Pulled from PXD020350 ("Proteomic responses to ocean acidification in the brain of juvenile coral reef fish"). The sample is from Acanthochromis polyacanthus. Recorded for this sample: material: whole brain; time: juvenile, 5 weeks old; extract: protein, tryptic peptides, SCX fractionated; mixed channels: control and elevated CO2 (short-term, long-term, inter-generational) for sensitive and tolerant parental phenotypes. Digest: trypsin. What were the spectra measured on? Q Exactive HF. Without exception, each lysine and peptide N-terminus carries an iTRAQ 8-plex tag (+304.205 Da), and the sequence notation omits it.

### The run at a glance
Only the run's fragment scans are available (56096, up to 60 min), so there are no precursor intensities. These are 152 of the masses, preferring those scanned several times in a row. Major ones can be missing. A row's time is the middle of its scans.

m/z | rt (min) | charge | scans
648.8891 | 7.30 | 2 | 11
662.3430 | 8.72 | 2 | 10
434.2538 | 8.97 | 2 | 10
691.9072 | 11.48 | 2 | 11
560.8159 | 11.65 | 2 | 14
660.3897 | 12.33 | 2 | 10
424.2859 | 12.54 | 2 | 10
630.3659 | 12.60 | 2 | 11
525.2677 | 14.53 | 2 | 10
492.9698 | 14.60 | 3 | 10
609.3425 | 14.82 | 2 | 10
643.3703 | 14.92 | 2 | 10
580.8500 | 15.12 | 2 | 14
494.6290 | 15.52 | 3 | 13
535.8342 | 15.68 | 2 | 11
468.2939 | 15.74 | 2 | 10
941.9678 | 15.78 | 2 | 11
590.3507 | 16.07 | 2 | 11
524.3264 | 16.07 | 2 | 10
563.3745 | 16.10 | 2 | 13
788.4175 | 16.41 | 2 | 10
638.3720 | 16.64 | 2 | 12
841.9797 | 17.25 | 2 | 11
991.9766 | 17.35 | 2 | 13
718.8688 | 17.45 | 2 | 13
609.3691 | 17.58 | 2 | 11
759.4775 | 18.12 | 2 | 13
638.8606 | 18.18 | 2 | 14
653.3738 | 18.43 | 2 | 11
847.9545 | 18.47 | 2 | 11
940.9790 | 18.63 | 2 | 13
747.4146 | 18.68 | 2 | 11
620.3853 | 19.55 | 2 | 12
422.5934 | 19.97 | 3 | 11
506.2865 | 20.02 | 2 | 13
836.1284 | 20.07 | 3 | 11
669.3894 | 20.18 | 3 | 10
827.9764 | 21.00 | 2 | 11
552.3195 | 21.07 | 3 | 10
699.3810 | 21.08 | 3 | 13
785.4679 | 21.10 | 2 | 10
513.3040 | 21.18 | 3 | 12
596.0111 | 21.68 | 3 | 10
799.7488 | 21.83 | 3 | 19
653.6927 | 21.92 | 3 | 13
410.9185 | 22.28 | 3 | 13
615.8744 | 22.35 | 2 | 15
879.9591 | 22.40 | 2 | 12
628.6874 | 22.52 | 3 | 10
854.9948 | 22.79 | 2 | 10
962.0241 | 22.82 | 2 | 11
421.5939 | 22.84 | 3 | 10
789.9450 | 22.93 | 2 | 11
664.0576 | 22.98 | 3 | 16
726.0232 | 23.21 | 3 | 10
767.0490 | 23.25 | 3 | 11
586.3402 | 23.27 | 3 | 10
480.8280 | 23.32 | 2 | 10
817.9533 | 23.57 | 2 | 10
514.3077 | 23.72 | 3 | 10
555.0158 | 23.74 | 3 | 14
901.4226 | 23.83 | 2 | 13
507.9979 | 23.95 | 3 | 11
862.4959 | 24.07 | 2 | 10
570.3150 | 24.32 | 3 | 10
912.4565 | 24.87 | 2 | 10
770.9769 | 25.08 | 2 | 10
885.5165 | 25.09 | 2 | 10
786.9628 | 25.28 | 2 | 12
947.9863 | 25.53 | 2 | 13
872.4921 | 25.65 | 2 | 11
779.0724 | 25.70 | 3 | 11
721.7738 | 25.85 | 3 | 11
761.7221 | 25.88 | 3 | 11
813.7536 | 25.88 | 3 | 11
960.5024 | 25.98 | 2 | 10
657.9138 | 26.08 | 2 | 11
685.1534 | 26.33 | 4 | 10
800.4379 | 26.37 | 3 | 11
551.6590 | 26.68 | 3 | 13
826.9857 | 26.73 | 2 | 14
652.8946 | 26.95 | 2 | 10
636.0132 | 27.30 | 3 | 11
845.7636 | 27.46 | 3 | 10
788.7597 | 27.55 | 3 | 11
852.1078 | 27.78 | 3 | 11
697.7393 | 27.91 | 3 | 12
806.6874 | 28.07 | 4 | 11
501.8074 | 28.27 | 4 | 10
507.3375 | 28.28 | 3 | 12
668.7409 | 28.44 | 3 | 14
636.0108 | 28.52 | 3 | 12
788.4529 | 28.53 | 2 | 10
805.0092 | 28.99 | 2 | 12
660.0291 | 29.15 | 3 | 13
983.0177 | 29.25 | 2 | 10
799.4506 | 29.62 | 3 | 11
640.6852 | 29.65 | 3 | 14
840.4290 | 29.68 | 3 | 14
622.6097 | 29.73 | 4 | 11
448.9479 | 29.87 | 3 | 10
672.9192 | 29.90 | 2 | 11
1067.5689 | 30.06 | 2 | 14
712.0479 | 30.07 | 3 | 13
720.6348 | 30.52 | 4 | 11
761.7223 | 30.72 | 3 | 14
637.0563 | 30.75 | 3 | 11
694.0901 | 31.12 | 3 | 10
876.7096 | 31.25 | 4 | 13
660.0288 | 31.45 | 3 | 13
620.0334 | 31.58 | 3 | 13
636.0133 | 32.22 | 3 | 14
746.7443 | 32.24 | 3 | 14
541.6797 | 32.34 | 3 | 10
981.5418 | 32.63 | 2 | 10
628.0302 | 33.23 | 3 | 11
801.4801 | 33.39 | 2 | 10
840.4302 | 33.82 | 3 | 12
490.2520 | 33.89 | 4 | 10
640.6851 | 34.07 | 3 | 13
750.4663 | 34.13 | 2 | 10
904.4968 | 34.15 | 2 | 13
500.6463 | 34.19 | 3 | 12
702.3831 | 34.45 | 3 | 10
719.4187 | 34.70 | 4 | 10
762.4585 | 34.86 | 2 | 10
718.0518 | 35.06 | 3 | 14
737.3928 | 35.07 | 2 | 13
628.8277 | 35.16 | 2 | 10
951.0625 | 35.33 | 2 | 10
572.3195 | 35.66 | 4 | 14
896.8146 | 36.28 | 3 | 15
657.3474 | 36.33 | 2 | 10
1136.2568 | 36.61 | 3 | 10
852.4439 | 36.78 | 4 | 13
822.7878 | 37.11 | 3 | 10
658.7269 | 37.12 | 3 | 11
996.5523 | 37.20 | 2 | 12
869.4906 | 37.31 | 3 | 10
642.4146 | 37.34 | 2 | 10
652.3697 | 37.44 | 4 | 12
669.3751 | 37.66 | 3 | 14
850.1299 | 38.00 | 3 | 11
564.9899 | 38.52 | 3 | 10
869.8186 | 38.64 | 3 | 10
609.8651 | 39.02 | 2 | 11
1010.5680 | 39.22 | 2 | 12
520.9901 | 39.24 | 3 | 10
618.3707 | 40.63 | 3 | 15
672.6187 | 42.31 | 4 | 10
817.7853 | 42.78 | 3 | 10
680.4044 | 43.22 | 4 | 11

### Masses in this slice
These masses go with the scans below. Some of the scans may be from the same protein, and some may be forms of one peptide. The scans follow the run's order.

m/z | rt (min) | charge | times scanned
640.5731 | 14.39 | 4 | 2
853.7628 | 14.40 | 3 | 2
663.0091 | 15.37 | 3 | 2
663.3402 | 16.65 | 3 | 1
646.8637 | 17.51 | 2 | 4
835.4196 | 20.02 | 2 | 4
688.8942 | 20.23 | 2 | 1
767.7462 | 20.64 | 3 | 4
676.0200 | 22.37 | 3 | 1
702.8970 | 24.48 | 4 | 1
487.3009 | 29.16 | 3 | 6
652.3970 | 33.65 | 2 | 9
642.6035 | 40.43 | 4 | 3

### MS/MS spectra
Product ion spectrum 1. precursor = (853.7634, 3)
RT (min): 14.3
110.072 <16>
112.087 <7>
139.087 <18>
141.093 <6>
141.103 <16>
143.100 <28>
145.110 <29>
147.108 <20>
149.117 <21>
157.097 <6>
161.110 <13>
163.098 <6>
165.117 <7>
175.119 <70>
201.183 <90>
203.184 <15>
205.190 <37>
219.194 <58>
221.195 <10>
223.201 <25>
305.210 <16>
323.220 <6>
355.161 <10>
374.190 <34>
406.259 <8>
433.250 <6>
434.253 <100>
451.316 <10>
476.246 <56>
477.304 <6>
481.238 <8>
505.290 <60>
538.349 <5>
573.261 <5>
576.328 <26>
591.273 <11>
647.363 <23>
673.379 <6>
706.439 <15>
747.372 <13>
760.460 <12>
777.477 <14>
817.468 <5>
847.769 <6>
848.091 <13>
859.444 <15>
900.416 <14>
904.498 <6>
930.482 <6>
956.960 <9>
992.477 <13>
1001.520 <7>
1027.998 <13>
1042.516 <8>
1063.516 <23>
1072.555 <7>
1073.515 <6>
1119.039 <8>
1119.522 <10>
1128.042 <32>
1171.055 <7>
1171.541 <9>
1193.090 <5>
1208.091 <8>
Ion assignments:
175.119: y1 +R
476.246: y4 +TAE
591.273: y5 +D
747.372: y6 +R
374.190: y6^2+
481.238: y8^2+ +VD
900.416: y17^2+
956.960: y18^2+ +L
992.477: y19^2+ +A
1027.998: y20^2+ +A
1063.516: y21^2+ +A
434.253: b1 +E
505.290: b2 +A
576.328: b3 +A
647.363: b4 +A
817.468: b6 +LG
904.498: b7 +S
1042.516: b18^2+
1193.090: b21^2+ +TAE
573.261: y5-18
406.259: a1
477.304: a2
848.091: parent-17^3+
110.072: immonium H
112.087: immonium R-17
305.210: whole tag
Candidate peptides:
1) EAAALGSHGNSAVEVDRDTAER | 99%

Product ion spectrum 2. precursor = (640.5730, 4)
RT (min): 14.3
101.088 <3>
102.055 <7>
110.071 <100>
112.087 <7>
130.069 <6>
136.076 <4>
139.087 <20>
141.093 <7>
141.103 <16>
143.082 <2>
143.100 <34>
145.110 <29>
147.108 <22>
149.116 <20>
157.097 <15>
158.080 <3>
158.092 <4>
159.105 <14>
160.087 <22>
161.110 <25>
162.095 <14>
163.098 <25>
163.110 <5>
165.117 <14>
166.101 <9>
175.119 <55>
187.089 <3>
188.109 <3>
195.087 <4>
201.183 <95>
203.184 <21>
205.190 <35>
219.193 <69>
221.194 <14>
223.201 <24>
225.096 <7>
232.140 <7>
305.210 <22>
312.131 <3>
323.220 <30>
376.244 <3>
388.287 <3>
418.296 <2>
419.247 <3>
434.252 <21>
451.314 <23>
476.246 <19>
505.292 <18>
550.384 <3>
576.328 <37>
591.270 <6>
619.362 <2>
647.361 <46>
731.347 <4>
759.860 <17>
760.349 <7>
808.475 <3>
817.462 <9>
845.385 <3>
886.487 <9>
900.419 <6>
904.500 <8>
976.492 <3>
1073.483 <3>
Same neutral mass as scan 1, in a different charge state and at about the same time. Recurring here: that scan's b3, b4, b6, b7, y1, y4, y5 and y17^2+.
Ion assignments:
175.119: y1 +R
476.246: y4 +TAE
591.270: y5 +D
731.347: y13^2+
759.860: y14^2+ +G
900.419: y17^2+ +GSH
434.252: b1 +E
505.292: b2 +A
576.328: b3 +A
647.361: b4 +A
817.462: b6 +LG
904.500: b7 +S
158.092: y1-17
845.385: y7-17
1073.483: y9-17
886.487: b7-18
976.492: b17-17^2+
102.055: immonium E
110.071: immonium H
112.087: immonium R-17
305.210: whole tag
Candidate peptides:
1) EAAALGSHGNSAVEVDRDTAER | 99%

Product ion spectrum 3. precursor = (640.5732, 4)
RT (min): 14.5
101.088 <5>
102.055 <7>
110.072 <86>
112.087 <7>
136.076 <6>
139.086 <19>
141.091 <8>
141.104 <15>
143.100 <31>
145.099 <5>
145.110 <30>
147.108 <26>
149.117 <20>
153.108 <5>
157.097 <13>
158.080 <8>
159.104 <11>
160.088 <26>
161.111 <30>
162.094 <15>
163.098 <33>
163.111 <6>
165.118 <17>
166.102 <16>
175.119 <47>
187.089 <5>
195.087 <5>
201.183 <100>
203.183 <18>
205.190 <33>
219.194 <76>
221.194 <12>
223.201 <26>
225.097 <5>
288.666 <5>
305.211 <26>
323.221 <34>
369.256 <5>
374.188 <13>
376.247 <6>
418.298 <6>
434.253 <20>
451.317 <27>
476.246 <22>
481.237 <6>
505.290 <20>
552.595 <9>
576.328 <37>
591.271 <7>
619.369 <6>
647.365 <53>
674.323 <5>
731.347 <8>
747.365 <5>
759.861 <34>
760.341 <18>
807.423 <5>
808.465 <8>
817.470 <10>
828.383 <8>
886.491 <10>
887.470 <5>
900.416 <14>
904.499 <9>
Same precursor as scan 2 and at about the same time. The peaks in common include that scan's b6, b7, y1, y4, y5, y13^2+, y14^2+ and y17^2+.
Ion assignments:
175.119: y1 +R
476.246: y4 +TAE
591.271: y5 +D
747.365: y6 +R
374.188: y6^2+
481.237: y8^2+ +VD
674.323: y12^2+
731.347: y13^2+ +N
759.861: y14^2+ +G
828.383: y15^2+ +H
552.595: y15^3+
900.416: y17^2+ +GS
434.253: b1 +E
505.290: b2 +A
576.328: b3 +A
647.365: b4 +A
817.470: b6 +LG
904.499: b7 +S
886.491: b7-18
619.369: a4
102.055: immonium E
110.072: immonium H
112.087: immonium R-17
305.211: whole tag
Candidate peptides:
1) EAAALGSHGNSAVEVDRDTAER | 99%

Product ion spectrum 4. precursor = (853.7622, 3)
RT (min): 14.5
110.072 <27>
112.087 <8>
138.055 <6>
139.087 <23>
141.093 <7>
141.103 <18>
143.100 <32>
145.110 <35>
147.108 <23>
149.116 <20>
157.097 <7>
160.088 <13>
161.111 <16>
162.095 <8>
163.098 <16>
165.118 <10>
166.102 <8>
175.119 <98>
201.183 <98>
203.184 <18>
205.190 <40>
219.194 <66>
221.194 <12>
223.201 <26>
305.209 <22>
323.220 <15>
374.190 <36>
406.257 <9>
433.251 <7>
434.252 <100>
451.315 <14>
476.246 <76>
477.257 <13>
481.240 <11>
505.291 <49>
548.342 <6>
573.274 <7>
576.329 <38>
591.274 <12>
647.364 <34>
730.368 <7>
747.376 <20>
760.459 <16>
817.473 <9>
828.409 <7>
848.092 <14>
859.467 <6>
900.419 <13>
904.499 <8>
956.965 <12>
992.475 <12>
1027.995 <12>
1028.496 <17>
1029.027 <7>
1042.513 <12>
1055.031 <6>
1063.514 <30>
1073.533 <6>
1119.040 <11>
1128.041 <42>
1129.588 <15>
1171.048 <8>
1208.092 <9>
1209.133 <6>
The same neutral mass as scan 3, at another charge and at about the same time. Recurring here: scan 3's b7, y1, y4, y5, y6, y6^2+, y8^2+ and y17^2+.
Ion assignments:
175.119: y1 +R
476.246: y4 +TAE
591.274: y5 +D
747.376: y6 +R
374.190: y6^2+
481.240: y8^2+ +VD
900.419: y17^2+
956.965: y18^2+ +L
992.475: y19^2+ +A
1027.995: y20^2+ +A
1063.514: y21^2+ +A
434.252: b1 +E
505.291: b2 +A
576.329: b3 +A
647.364: b4 +A
760.459: b5 +L
817.473: b6 +G
904.499: b7 +S
1042.513: b18^2+
406.257: a1
548.342: a3
848.092: parent-17^3+
110.072: immonium H
112.087: immonium R-17
1028.496: y20^2+ isotope
Candidate peptides:
1) EAAALGSHGNSAVEVDRDTAER | 99%

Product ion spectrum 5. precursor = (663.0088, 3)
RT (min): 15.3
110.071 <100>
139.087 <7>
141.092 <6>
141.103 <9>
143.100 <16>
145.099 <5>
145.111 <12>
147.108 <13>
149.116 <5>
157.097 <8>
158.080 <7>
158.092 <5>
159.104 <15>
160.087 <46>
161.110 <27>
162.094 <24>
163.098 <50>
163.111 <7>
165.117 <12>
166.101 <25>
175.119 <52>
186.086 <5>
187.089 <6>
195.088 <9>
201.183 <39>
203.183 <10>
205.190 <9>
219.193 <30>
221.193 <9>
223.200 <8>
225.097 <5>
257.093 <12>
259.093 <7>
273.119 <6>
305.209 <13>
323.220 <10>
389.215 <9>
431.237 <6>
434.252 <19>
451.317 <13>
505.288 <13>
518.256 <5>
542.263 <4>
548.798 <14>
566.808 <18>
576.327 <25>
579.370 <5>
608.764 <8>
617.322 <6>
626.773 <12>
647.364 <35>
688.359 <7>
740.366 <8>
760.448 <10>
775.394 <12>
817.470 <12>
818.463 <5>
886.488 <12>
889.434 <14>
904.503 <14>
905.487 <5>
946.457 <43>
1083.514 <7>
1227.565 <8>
Compared with scan 2, the neutral mass is about 572.26 Da lighter. Recurring here: that scan's b1, b2, b3, b4, b6, b7 and y1.
Ion assignments:
175.119: y1 +R
389.215: y3 +VD
518.256: y4 +E
617.322: y5 +V
688.359: y6 +A
775.394: y7 +S
889.434: y8 +N
946.457: y9 +G
1083.514: y10 +H
542.263: y10^2+
1227.565: y12 +GS
434.252: b1 +E
505.288: b2 +A
576.327: b3 +A
647.364: b4 +A
760.448: b5 +L
817.470: b6 +G
904.503: b7 +S
158.092: y1-17
273.119: y2-17
886.488: b7-18
195.088: HG internal
225.097: SH internal
110.071: immonium H
305.209: whole tag
Candidate peptides:
1) EAAALGSHGNSAVEVDR | 99%

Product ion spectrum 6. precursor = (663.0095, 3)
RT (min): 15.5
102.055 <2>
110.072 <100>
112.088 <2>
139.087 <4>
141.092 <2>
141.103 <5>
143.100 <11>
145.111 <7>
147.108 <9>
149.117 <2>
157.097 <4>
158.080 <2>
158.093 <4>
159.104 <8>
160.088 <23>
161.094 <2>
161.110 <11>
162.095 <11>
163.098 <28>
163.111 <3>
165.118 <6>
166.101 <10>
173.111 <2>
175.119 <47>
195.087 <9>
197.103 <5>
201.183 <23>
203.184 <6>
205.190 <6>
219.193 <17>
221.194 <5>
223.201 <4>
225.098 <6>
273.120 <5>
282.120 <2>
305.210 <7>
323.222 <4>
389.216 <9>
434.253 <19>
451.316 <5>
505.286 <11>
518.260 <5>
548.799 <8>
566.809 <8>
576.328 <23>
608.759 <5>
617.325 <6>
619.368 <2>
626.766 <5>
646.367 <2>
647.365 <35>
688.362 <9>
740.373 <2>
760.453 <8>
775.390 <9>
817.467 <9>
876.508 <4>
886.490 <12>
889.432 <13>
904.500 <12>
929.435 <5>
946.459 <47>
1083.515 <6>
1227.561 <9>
The same precursor as scan 5 and at about the same time. Shared peaks include scan 5's y4, y5, y6, y7, y8, y9, y10 and y12.
Ion assignments:
175.119: y1 +R
389.216: y3 +VD
518.260: y4 +E
617.325: y5 +V
688.362: y6 +A
775.390: y7 +S
889.432: y8 +N
946.459: y9 +G
1083.515: y10 +H
1227.561: y12 +GS
434.253: b1 +E
505.286: b2 +A
576.328: b3 +A
647.365: b4 +A
760.453: b5 +L
817.467: b6 +G
904.500: b7 +S
158.093: y1-17
273.120: y2-17
929.435: y9-17
886.490: b7-18
619.368: a4
876.508: a7
195.087: HG internal
197.103: SH-28 internal
225.098: SH internal
282.120: GSH internal
102.055: immonium E
110.072: immonium H
112.088: immonium R-17
305.210: whole tag
Candidate peptides:
1) EAAALGSHGNSAVEVDR | 99%

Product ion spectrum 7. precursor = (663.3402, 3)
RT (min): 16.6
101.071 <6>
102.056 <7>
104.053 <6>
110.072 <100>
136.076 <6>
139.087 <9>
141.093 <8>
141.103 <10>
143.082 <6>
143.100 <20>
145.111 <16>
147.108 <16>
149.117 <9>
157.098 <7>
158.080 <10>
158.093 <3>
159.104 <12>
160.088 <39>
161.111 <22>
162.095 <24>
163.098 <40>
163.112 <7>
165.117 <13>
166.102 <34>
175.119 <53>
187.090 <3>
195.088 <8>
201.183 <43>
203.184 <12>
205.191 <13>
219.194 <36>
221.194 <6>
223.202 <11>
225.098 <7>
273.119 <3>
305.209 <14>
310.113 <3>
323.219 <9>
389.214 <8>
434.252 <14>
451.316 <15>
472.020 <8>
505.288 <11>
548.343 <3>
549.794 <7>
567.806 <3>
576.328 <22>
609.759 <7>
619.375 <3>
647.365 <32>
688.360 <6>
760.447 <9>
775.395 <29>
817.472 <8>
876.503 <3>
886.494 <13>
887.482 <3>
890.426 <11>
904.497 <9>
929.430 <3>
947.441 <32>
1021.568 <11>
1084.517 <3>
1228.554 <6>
Compared with scan 6, the neutral mass is about 0.99 Da heavier. Shared peaks include scan 6's b4, b5, b6, b7, y1, y3, y6 and y7. Moved by the same mass: that scan's y8 to 890.426, y9 to 947.441, y12 to 1228.554.
Ion assignments:
175.119: y1 +R
389.214: y3 +VD
688.360: y6 +AVE
775.395: y7 +S
890.426: y8 +N(deam)
947.441: y9 +G
1228.554: y12 +GSH
434.252: b1 +E
505.288: b2 +A
576.328: b3 +A
647.365: b4 +A
760.447: b5 +L
817.472: b6 +G
904.497: b7 +S
549.794: b9^2+ +HG
158.093: y1-17
273.119: y2-17
929.430: y9-18
886.494: b7-18
876.503: a7
143.082: AA internal
195.088: HG internal
225.098: SH internal
310.113: HGN(deam) internal
102.056: immonium E
110.072: immonium H
Candidate peptides:
1) EAAALGSHGN(deam)SAVEVDR | 99%

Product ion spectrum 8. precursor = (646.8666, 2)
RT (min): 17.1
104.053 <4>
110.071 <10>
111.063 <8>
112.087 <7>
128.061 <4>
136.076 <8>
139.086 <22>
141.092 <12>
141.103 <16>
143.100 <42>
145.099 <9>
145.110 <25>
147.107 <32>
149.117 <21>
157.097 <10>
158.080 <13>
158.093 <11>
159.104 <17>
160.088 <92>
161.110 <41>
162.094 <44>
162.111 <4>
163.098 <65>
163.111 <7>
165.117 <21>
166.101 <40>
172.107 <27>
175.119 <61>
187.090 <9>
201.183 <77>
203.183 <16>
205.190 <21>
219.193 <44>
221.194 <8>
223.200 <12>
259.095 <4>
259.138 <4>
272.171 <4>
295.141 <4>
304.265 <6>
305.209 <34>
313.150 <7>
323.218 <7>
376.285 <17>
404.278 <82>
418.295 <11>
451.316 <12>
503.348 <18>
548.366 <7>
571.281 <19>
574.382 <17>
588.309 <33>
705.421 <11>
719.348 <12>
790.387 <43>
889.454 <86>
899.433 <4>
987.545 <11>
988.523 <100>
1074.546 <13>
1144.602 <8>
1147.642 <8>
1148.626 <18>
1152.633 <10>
Ion assignments:
175.119: y1 +R
588.309: y5
719.348: y6 +M
790.387: y7 +A
889.454: y8 +V
404.278: b1 +V
503.348: b2 +V
574.382: b3 +A
705.421: b4 +M
158.093: y1-17
259.138: y2-17
571.281: y5-17
376.285: a1
295.141: PSQ-18 internal
313.150: PSQ internal
104.053: immonium M
112.087: immonium R-17
305.209: whole tag
Candidate peptides:
1) VVAMPSQTR | 99%

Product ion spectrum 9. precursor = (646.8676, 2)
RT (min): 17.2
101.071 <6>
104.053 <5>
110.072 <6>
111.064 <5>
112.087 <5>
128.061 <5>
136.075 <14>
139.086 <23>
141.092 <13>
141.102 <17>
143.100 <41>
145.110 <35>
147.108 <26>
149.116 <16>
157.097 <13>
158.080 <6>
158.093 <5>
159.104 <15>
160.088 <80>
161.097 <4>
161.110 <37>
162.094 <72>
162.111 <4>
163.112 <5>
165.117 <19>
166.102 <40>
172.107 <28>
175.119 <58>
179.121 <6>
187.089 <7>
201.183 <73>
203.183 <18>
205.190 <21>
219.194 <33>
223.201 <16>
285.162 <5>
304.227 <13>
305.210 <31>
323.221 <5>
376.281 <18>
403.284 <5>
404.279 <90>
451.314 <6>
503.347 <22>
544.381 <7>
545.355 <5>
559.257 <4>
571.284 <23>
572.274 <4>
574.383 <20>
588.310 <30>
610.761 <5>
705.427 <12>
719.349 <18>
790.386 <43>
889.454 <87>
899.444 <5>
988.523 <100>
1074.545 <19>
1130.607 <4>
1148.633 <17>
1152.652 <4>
The same precursor as scan 8 and at about the same time. The peaks in common include that scan's b2, b3, b4, y1, y5, y6, y7 and y8.
Ion assignments:
175.119: y1 +R
588.310: y5
719.349: y6 +M
790.386: y7 +A
889.454: y8 +V
404.279: b1 +V
503.347: b2 +V
574.383: b3 +A
705.427: b4 +M
158.093: y1-17
571.284: y5-17
376.281: a1
101.071: immonium Q
104.053: immonium M
112.087: immonium R-17
305.210: whole tag
Candidate peptides:
1) VVAMPSQTR | 99%

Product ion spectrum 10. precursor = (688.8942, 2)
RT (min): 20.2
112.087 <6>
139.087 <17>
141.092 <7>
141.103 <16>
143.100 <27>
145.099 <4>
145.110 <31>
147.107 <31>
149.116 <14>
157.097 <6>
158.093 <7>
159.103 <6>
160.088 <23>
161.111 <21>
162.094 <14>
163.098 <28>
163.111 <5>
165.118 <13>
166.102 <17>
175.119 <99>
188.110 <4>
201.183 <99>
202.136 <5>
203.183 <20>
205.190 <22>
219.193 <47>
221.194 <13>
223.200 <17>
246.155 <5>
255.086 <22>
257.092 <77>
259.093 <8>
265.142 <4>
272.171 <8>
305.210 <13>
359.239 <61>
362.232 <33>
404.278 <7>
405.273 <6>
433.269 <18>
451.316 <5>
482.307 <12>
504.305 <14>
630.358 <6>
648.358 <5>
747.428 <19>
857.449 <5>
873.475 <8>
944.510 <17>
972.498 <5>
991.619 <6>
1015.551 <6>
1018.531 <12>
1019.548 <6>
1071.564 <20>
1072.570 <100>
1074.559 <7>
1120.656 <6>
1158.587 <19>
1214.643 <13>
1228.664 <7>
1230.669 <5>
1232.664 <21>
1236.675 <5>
Ion assignments:
175.119: y1 +R
246.155: y2 +A
359.239: y3 +L
630.358: y6 +VGD
873.475: y9 +SGV
944.510: y10 +A
1015.551: y11 +A
362.232: b1 +G
433.269: b2 +A
504.305: b3 +A
648.358: b5 +SG
747.428: b6 +V
1018.531: b9 +VGD
158.093: y1-17
405.273: a2
112.087: immonium R-17
305.210: whole tag
Candidate peptides:
1) GAASGVVGDLAR | 99%

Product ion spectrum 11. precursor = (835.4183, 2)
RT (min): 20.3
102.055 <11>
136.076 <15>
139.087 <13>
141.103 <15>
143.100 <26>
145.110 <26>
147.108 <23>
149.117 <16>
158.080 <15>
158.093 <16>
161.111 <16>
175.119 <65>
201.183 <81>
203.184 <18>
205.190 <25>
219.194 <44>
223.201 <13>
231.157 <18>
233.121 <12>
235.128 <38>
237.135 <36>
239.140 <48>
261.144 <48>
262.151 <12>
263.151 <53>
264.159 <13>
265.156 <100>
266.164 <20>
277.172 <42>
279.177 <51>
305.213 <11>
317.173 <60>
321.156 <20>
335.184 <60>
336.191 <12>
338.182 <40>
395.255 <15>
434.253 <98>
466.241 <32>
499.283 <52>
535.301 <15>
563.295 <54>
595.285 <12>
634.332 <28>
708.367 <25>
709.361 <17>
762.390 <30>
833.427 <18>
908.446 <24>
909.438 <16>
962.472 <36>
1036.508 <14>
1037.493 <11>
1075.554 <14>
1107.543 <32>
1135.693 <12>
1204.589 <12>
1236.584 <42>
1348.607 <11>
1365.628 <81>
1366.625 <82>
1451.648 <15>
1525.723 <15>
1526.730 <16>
Ion assignments:
175.119: y1 +R
338.182: y2 +Y
466.241: y3 +Q
595.285: y4 +E
708.367: y5 +I
908.446: y7 +AE
1036.508: y8 +Q
1107.543: y9 +A
1236.584: y10 +E
434.253: b1 +E
563.295: b2 +E
634.332: b3 +A
762.390: b4 +Q
833.427: b5 +A
962.472: b6 +E
1075.554: b7 +I
1204.589: b8 +E
158.093: y1-17
321.156: y2-17
535.301: a2
102.055: immonium E
136.076: immonium Y
305.213: whole tag
Candidate peptides:
1) EEAQAEIEQYR | 99%

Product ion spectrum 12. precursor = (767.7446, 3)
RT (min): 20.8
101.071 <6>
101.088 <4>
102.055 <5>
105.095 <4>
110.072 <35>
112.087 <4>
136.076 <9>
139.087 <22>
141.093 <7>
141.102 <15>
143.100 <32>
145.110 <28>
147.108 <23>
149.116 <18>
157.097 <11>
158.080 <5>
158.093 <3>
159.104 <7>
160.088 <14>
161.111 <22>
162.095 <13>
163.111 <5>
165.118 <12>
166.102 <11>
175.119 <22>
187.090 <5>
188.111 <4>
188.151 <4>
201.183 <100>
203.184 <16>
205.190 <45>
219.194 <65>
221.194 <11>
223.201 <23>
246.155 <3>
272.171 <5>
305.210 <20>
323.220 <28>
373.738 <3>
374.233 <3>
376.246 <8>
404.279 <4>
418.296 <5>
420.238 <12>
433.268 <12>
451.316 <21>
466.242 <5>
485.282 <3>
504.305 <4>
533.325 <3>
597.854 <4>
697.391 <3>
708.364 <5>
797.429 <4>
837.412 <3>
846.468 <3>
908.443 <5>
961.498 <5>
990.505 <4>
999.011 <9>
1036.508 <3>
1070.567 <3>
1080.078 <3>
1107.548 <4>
Relative to scan 11, the neutral mass is about 631.39 Da heavier. The peaks in common include that scan's y1, y3, y5, y7, y8 and y9.
Ion assignments:
175.119: y1 +R
466.242: y3 +QY
708.364: y5 +IE
837.412: y6 +E
908.443: y7 +A
1036.508: y8 +Q
1107.548: y9 +A
433.268: b1 +Q
504.305: b2 +A
533.325: b4^2+ +KE
597.854: b5^2+ +E
697.391: b7^2+ +AQ
797.429: b9^2+ +AE
158.093: y1-17
101.071: immonium Q
102.055: immonium E
112.087: immonium R-17
136.076: immonium Y
305.210: whole tag
Candidate peptides:
1) QAKEEAQAEIEQYR | 90%

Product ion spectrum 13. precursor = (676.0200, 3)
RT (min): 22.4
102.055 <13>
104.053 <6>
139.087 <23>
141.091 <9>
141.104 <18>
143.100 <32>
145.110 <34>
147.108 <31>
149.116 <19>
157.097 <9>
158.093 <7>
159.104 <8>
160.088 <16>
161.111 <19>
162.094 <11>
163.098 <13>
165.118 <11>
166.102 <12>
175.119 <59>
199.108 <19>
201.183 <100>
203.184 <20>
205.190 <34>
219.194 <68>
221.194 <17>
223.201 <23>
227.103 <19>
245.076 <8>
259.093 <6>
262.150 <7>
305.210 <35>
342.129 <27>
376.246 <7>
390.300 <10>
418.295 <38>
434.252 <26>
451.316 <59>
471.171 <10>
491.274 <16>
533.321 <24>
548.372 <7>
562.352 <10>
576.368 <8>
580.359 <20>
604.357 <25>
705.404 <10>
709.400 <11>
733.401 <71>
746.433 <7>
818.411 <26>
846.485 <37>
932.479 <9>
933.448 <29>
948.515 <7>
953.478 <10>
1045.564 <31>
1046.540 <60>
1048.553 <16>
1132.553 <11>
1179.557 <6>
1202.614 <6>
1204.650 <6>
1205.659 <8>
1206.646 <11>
Ion assignments: none
Candidate peptides: unassigned
Some peaks fit a peptide that may have been co-isolated: EGLELPEDEEEK [z=3] - y1 451.316, b2 491.274, y2 580.359, b3 604.357, y3 709.400, b4 733.401, b5 846.485, y5 953.478

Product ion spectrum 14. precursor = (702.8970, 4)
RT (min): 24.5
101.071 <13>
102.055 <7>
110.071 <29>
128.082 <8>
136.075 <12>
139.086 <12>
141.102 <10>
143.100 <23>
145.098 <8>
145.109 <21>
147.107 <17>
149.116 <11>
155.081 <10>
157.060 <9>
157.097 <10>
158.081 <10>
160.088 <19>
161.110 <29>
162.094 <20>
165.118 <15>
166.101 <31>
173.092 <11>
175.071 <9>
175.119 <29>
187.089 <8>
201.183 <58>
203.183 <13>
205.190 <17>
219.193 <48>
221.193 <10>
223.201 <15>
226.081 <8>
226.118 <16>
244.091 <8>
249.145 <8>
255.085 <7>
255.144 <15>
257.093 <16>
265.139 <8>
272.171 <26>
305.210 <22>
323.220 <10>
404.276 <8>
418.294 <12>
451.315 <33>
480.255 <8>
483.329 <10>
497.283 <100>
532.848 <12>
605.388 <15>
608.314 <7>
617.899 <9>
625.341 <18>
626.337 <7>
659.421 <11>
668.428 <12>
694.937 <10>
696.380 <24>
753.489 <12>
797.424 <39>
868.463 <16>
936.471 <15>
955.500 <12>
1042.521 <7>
Ion assignments:
175.119: y1 +R
272.171: y2 +P
497.283: y5 +PGA
249.145: y5^2+
625.341: y6 +Q
696.380: y7 +A
797.424: y8 +T
868.463: y9 +A
955.500: y10 +S
1042.521: y11 +S
532.848: b4^2+
617.899: b6^2+ +GL
668.428: b7^2+ +T
753.489: b9^2+ +AV
255.144: y2-17
480.255: y5-17
608.314: y6-17
659.421: b7-18^2+
694.937: b8-18^2+
226.118: PGA internal
101.071: immonium Q
305.210: whole tag
Candidate peptides:
1) KVLDGLTAVSSSSSATAQPGAPR | 99%

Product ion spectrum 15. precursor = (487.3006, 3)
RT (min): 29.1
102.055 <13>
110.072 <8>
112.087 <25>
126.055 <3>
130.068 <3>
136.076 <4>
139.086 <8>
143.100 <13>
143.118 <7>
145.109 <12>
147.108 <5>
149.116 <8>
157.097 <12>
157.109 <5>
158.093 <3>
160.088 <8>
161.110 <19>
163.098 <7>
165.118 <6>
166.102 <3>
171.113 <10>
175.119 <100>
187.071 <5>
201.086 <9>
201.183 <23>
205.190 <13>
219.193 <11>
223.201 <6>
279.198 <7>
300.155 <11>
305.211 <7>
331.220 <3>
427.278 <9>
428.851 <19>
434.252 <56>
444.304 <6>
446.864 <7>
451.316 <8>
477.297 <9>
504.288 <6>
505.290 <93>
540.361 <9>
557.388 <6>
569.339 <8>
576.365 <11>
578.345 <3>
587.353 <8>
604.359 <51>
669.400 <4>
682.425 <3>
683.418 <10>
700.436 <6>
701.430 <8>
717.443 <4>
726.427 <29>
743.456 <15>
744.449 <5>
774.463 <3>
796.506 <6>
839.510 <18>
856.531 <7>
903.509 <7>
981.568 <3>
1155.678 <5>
Ion assignments:
175.119: y1 +R
331.220: y2 +R
444.304: y3 +L
557.388: y4 +L
279.198: y4^2+
743.456: y6 +GE
856.531: y7 +L
434.252: b1 +E
505.290: b2 +A
604.359: b3 +V
717.443: b4 +L
774.463: b5 +G
903.509: b6 +E
157.109: y1-18
158.093: y1-17
427.278: y3-17
540.361: y4-17
669.400: y5-17
726.427: y6-17
839.510: y7-17
477.297: a2
576.365: a3
143.118: AV-28 internal
171.113: AV internal
187.071: GE internal
300.155: LGE internal
102.055: immonium E
112.087: immonium R-17
305.211: whole tag
Candidate peptides:
1) EAVLGELLRR | 99%

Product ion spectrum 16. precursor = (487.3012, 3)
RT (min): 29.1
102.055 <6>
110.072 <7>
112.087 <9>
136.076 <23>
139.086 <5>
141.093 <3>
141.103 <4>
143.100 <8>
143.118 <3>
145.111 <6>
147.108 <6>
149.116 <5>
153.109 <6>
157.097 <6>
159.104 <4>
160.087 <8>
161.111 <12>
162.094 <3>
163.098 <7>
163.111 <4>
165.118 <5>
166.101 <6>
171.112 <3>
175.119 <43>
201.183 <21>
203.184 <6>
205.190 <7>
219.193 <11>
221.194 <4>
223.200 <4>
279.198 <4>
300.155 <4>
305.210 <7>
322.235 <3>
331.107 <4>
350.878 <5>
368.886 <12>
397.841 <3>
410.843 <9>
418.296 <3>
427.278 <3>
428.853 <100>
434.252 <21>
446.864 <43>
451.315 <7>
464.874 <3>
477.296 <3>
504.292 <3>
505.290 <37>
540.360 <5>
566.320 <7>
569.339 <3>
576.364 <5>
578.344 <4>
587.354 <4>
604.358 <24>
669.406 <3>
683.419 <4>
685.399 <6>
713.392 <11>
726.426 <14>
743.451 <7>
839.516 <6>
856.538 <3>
The same precursor as scan 15 and at about the same time. Recurring here: that scan's b1, b2, b3, y1, y4^2+, y6 and y7.
Ion assignments:
175.119: y1 +R
279.198: y4^2+ +LLR
743.451: y6 +GE
856.538: y7 +L
434.252: b1 +E
505.290: b2 +A
604.358: b3 +V
427.278: y3-17
540.360: y4-17
669.406: y5-17
726.426: y6-17
839.516: y7-17
477.296: a2
576.364: a3
300.155: LGE internal
102.055: immonium E
112.087: immonium R-17
305.210: whole tag
Candidate peptides:
1) EAVLGELLRR | 99%

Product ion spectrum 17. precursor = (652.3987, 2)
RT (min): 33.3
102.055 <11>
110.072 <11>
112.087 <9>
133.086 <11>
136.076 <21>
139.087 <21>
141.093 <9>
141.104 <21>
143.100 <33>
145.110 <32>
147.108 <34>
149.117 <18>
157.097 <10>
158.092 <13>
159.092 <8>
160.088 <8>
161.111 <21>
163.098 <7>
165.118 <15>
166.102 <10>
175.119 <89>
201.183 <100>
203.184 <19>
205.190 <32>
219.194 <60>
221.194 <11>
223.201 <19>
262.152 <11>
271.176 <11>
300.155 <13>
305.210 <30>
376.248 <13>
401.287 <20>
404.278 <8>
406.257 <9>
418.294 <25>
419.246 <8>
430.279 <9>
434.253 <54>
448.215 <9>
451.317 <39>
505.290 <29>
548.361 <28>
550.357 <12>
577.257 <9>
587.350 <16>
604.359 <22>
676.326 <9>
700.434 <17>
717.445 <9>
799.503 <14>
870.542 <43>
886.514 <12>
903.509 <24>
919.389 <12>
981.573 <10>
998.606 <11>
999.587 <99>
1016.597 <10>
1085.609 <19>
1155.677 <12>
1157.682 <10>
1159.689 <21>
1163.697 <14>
Compared with scan 15, this peptide measures about 156.10 Da lighter. Shared peaks include that scan's b1, b2, b3, b4, b6 and y1. Shifted by that mass: scan 15's y4 to 401.287 (y3 here), y6 to 587.350 (y5 here), y7 to 700.434 (y6 here).
Ion assignments:
175.119: y1 +R
401.287: y3 +LL
587.350: y5 +GE
700.434: y6 +L
799.503: y7 +V
870.542: y8 +A
434.253: b1 +E
505.290: b2 +A
604.359: b3 +V
717.445: b4 +L
903.509: b6 +GE
1016.597: b7 +L
158.092: y1-17
271.176: y2-17
406.257: a1
300.155: LGE internal
102.055: immonium E
112.087: immonium R-17
305.210: whole tag
Candidate peptides:
1) EAVLGELLR | 99%

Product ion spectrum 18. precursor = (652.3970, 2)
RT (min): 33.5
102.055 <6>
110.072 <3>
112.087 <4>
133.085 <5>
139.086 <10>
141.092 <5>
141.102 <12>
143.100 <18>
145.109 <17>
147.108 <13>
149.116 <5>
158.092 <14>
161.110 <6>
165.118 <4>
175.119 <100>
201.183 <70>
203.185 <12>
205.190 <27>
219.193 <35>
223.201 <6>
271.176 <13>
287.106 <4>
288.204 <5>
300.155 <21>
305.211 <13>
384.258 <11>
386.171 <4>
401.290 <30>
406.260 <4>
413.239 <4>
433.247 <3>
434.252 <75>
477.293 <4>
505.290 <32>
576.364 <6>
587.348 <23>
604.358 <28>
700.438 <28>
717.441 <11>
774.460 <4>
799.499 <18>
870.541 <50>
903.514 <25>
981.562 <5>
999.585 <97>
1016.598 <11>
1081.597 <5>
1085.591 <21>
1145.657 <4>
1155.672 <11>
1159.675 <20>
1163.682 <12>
Same precursor as scan 17 and at about the same time. The peaks in common include that scan's b6, b7, y1, y3, y5, y6, y7 and y8.
Ion assignments:
175.119: y1 +R
288.204: y2 +L
401.290: y3 +L
587.348: y5 +GE
700.438: y6 +L
799.499: y7 +V
870.541: y8 +A
434.252: b1 +E
505.290: b2 +A
604.358: b3 +V
717.441: b4 +L
774.460: b5 +G
903.514: b6 +E
1016.598: b7 +L
158.092: y1-17
271.176: y2-17
384.258: y3-17
406.260: a1
477.293: a2
576.364: a3
300.155: LGE internal
413.239: LGEL internal
102.055: immonium E
112.087: immonium R-17
305.211: whole tag
Candidate peptides:
1) EAVLGELLR | 99%

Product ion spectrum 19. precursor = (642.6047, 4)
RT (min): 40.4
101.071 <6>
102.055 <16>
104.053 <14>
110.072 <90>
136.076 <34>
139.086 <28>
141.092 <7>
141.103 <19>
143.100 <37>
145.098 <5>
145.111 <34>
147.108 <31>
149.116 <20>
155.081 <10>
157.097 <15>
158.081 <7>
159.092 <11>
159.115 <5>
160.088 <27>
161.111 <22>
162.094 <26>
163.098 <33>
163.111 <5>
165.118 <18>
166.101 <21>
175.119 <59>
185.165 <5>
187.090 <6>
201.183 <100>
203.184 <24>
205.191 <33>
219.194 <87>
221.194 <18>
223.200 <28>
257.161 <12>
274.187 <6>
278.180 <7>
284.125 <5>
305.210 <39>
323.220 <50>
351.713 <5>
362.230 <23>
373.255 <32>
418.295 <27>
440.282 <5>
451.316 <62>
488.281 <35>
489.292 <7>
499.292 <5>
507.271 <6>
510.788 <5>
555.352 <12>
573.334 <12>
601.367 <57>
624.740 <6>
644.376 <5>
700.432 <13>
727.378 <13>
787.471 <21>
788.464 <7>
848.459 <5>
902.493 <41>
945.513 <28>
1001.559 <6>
Ion assignments: none
Candidate peptides: not identified

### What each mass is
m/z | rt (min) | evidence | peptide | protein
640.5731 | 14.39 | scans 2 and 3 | EAAALGSHGNSAVEVDRDTAER | V-type proton ATPase subunit G (A0A3Q1H497)
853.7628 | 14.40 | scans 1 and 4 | EAAALGSHGNSAVEVDRDTAER | V-type proton ATPase subunit G (A0A3Q1H497)
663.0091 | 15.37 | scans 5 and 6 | EAAALGSHGNSAVEVDR | V-type proton ATPase subunit G (A0A3Q1H497)
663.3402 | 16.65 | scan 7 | EAAALGSHGN(deam)SAVEVDR | V-type proton ATPase subunit G (A0A3Q1H497)
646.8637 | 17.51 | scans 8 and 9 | VVAMPSQTR | Syntaxin-binding protein 5-like (A0A3Q1FAH2)
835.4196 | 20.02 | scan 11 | EEAQAEIEQYR | V-type proton ATPase subunit G (A0A3Q1H497)
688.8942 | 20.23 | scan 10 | GAASGVVGDLAR | Syntaxin-binding protein 5-like (A0A3Q1FAH2)
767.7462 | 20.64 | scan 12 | QAKEEAQAEIEQYR | V-type proton ATPase subunit G (A0A3Q1H497)
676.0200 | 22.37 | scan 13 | unassigned | -
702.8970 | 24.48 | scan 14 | KVLDGLTAVSSSSSATAQPGAPR | Syntaxin-binding protein 5-like (A0A3Q1FAH2)
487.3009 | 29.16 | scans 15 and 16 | EAVLGELLRR | V-type proton ATPase subunit G (A0A3Q1H497)
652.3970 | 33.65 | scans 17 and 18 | EAVLGELLR | V-type proton ATPase subunit G (A0A3Q1H497)
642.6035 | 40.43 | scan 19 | unassigned | -

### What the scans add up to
- Scans 1, 2, 3, 4, 5, 6, 7, 11, 12, 15, 16, 17 and 18: 6 peptides of V-type proton ATPase subunit G (A0A3Q1H497). These scans cover residues 35-48, 59-80 and 93-102 of its 118 residues.
- Scans 8, 9, 10 and 14: 3 peptides of Syntaxin-binding protein 5-like (A0A3Q1FAH2). These scans cover residues 8-30, 919-927 and 1086-1097 of its 1145 residues.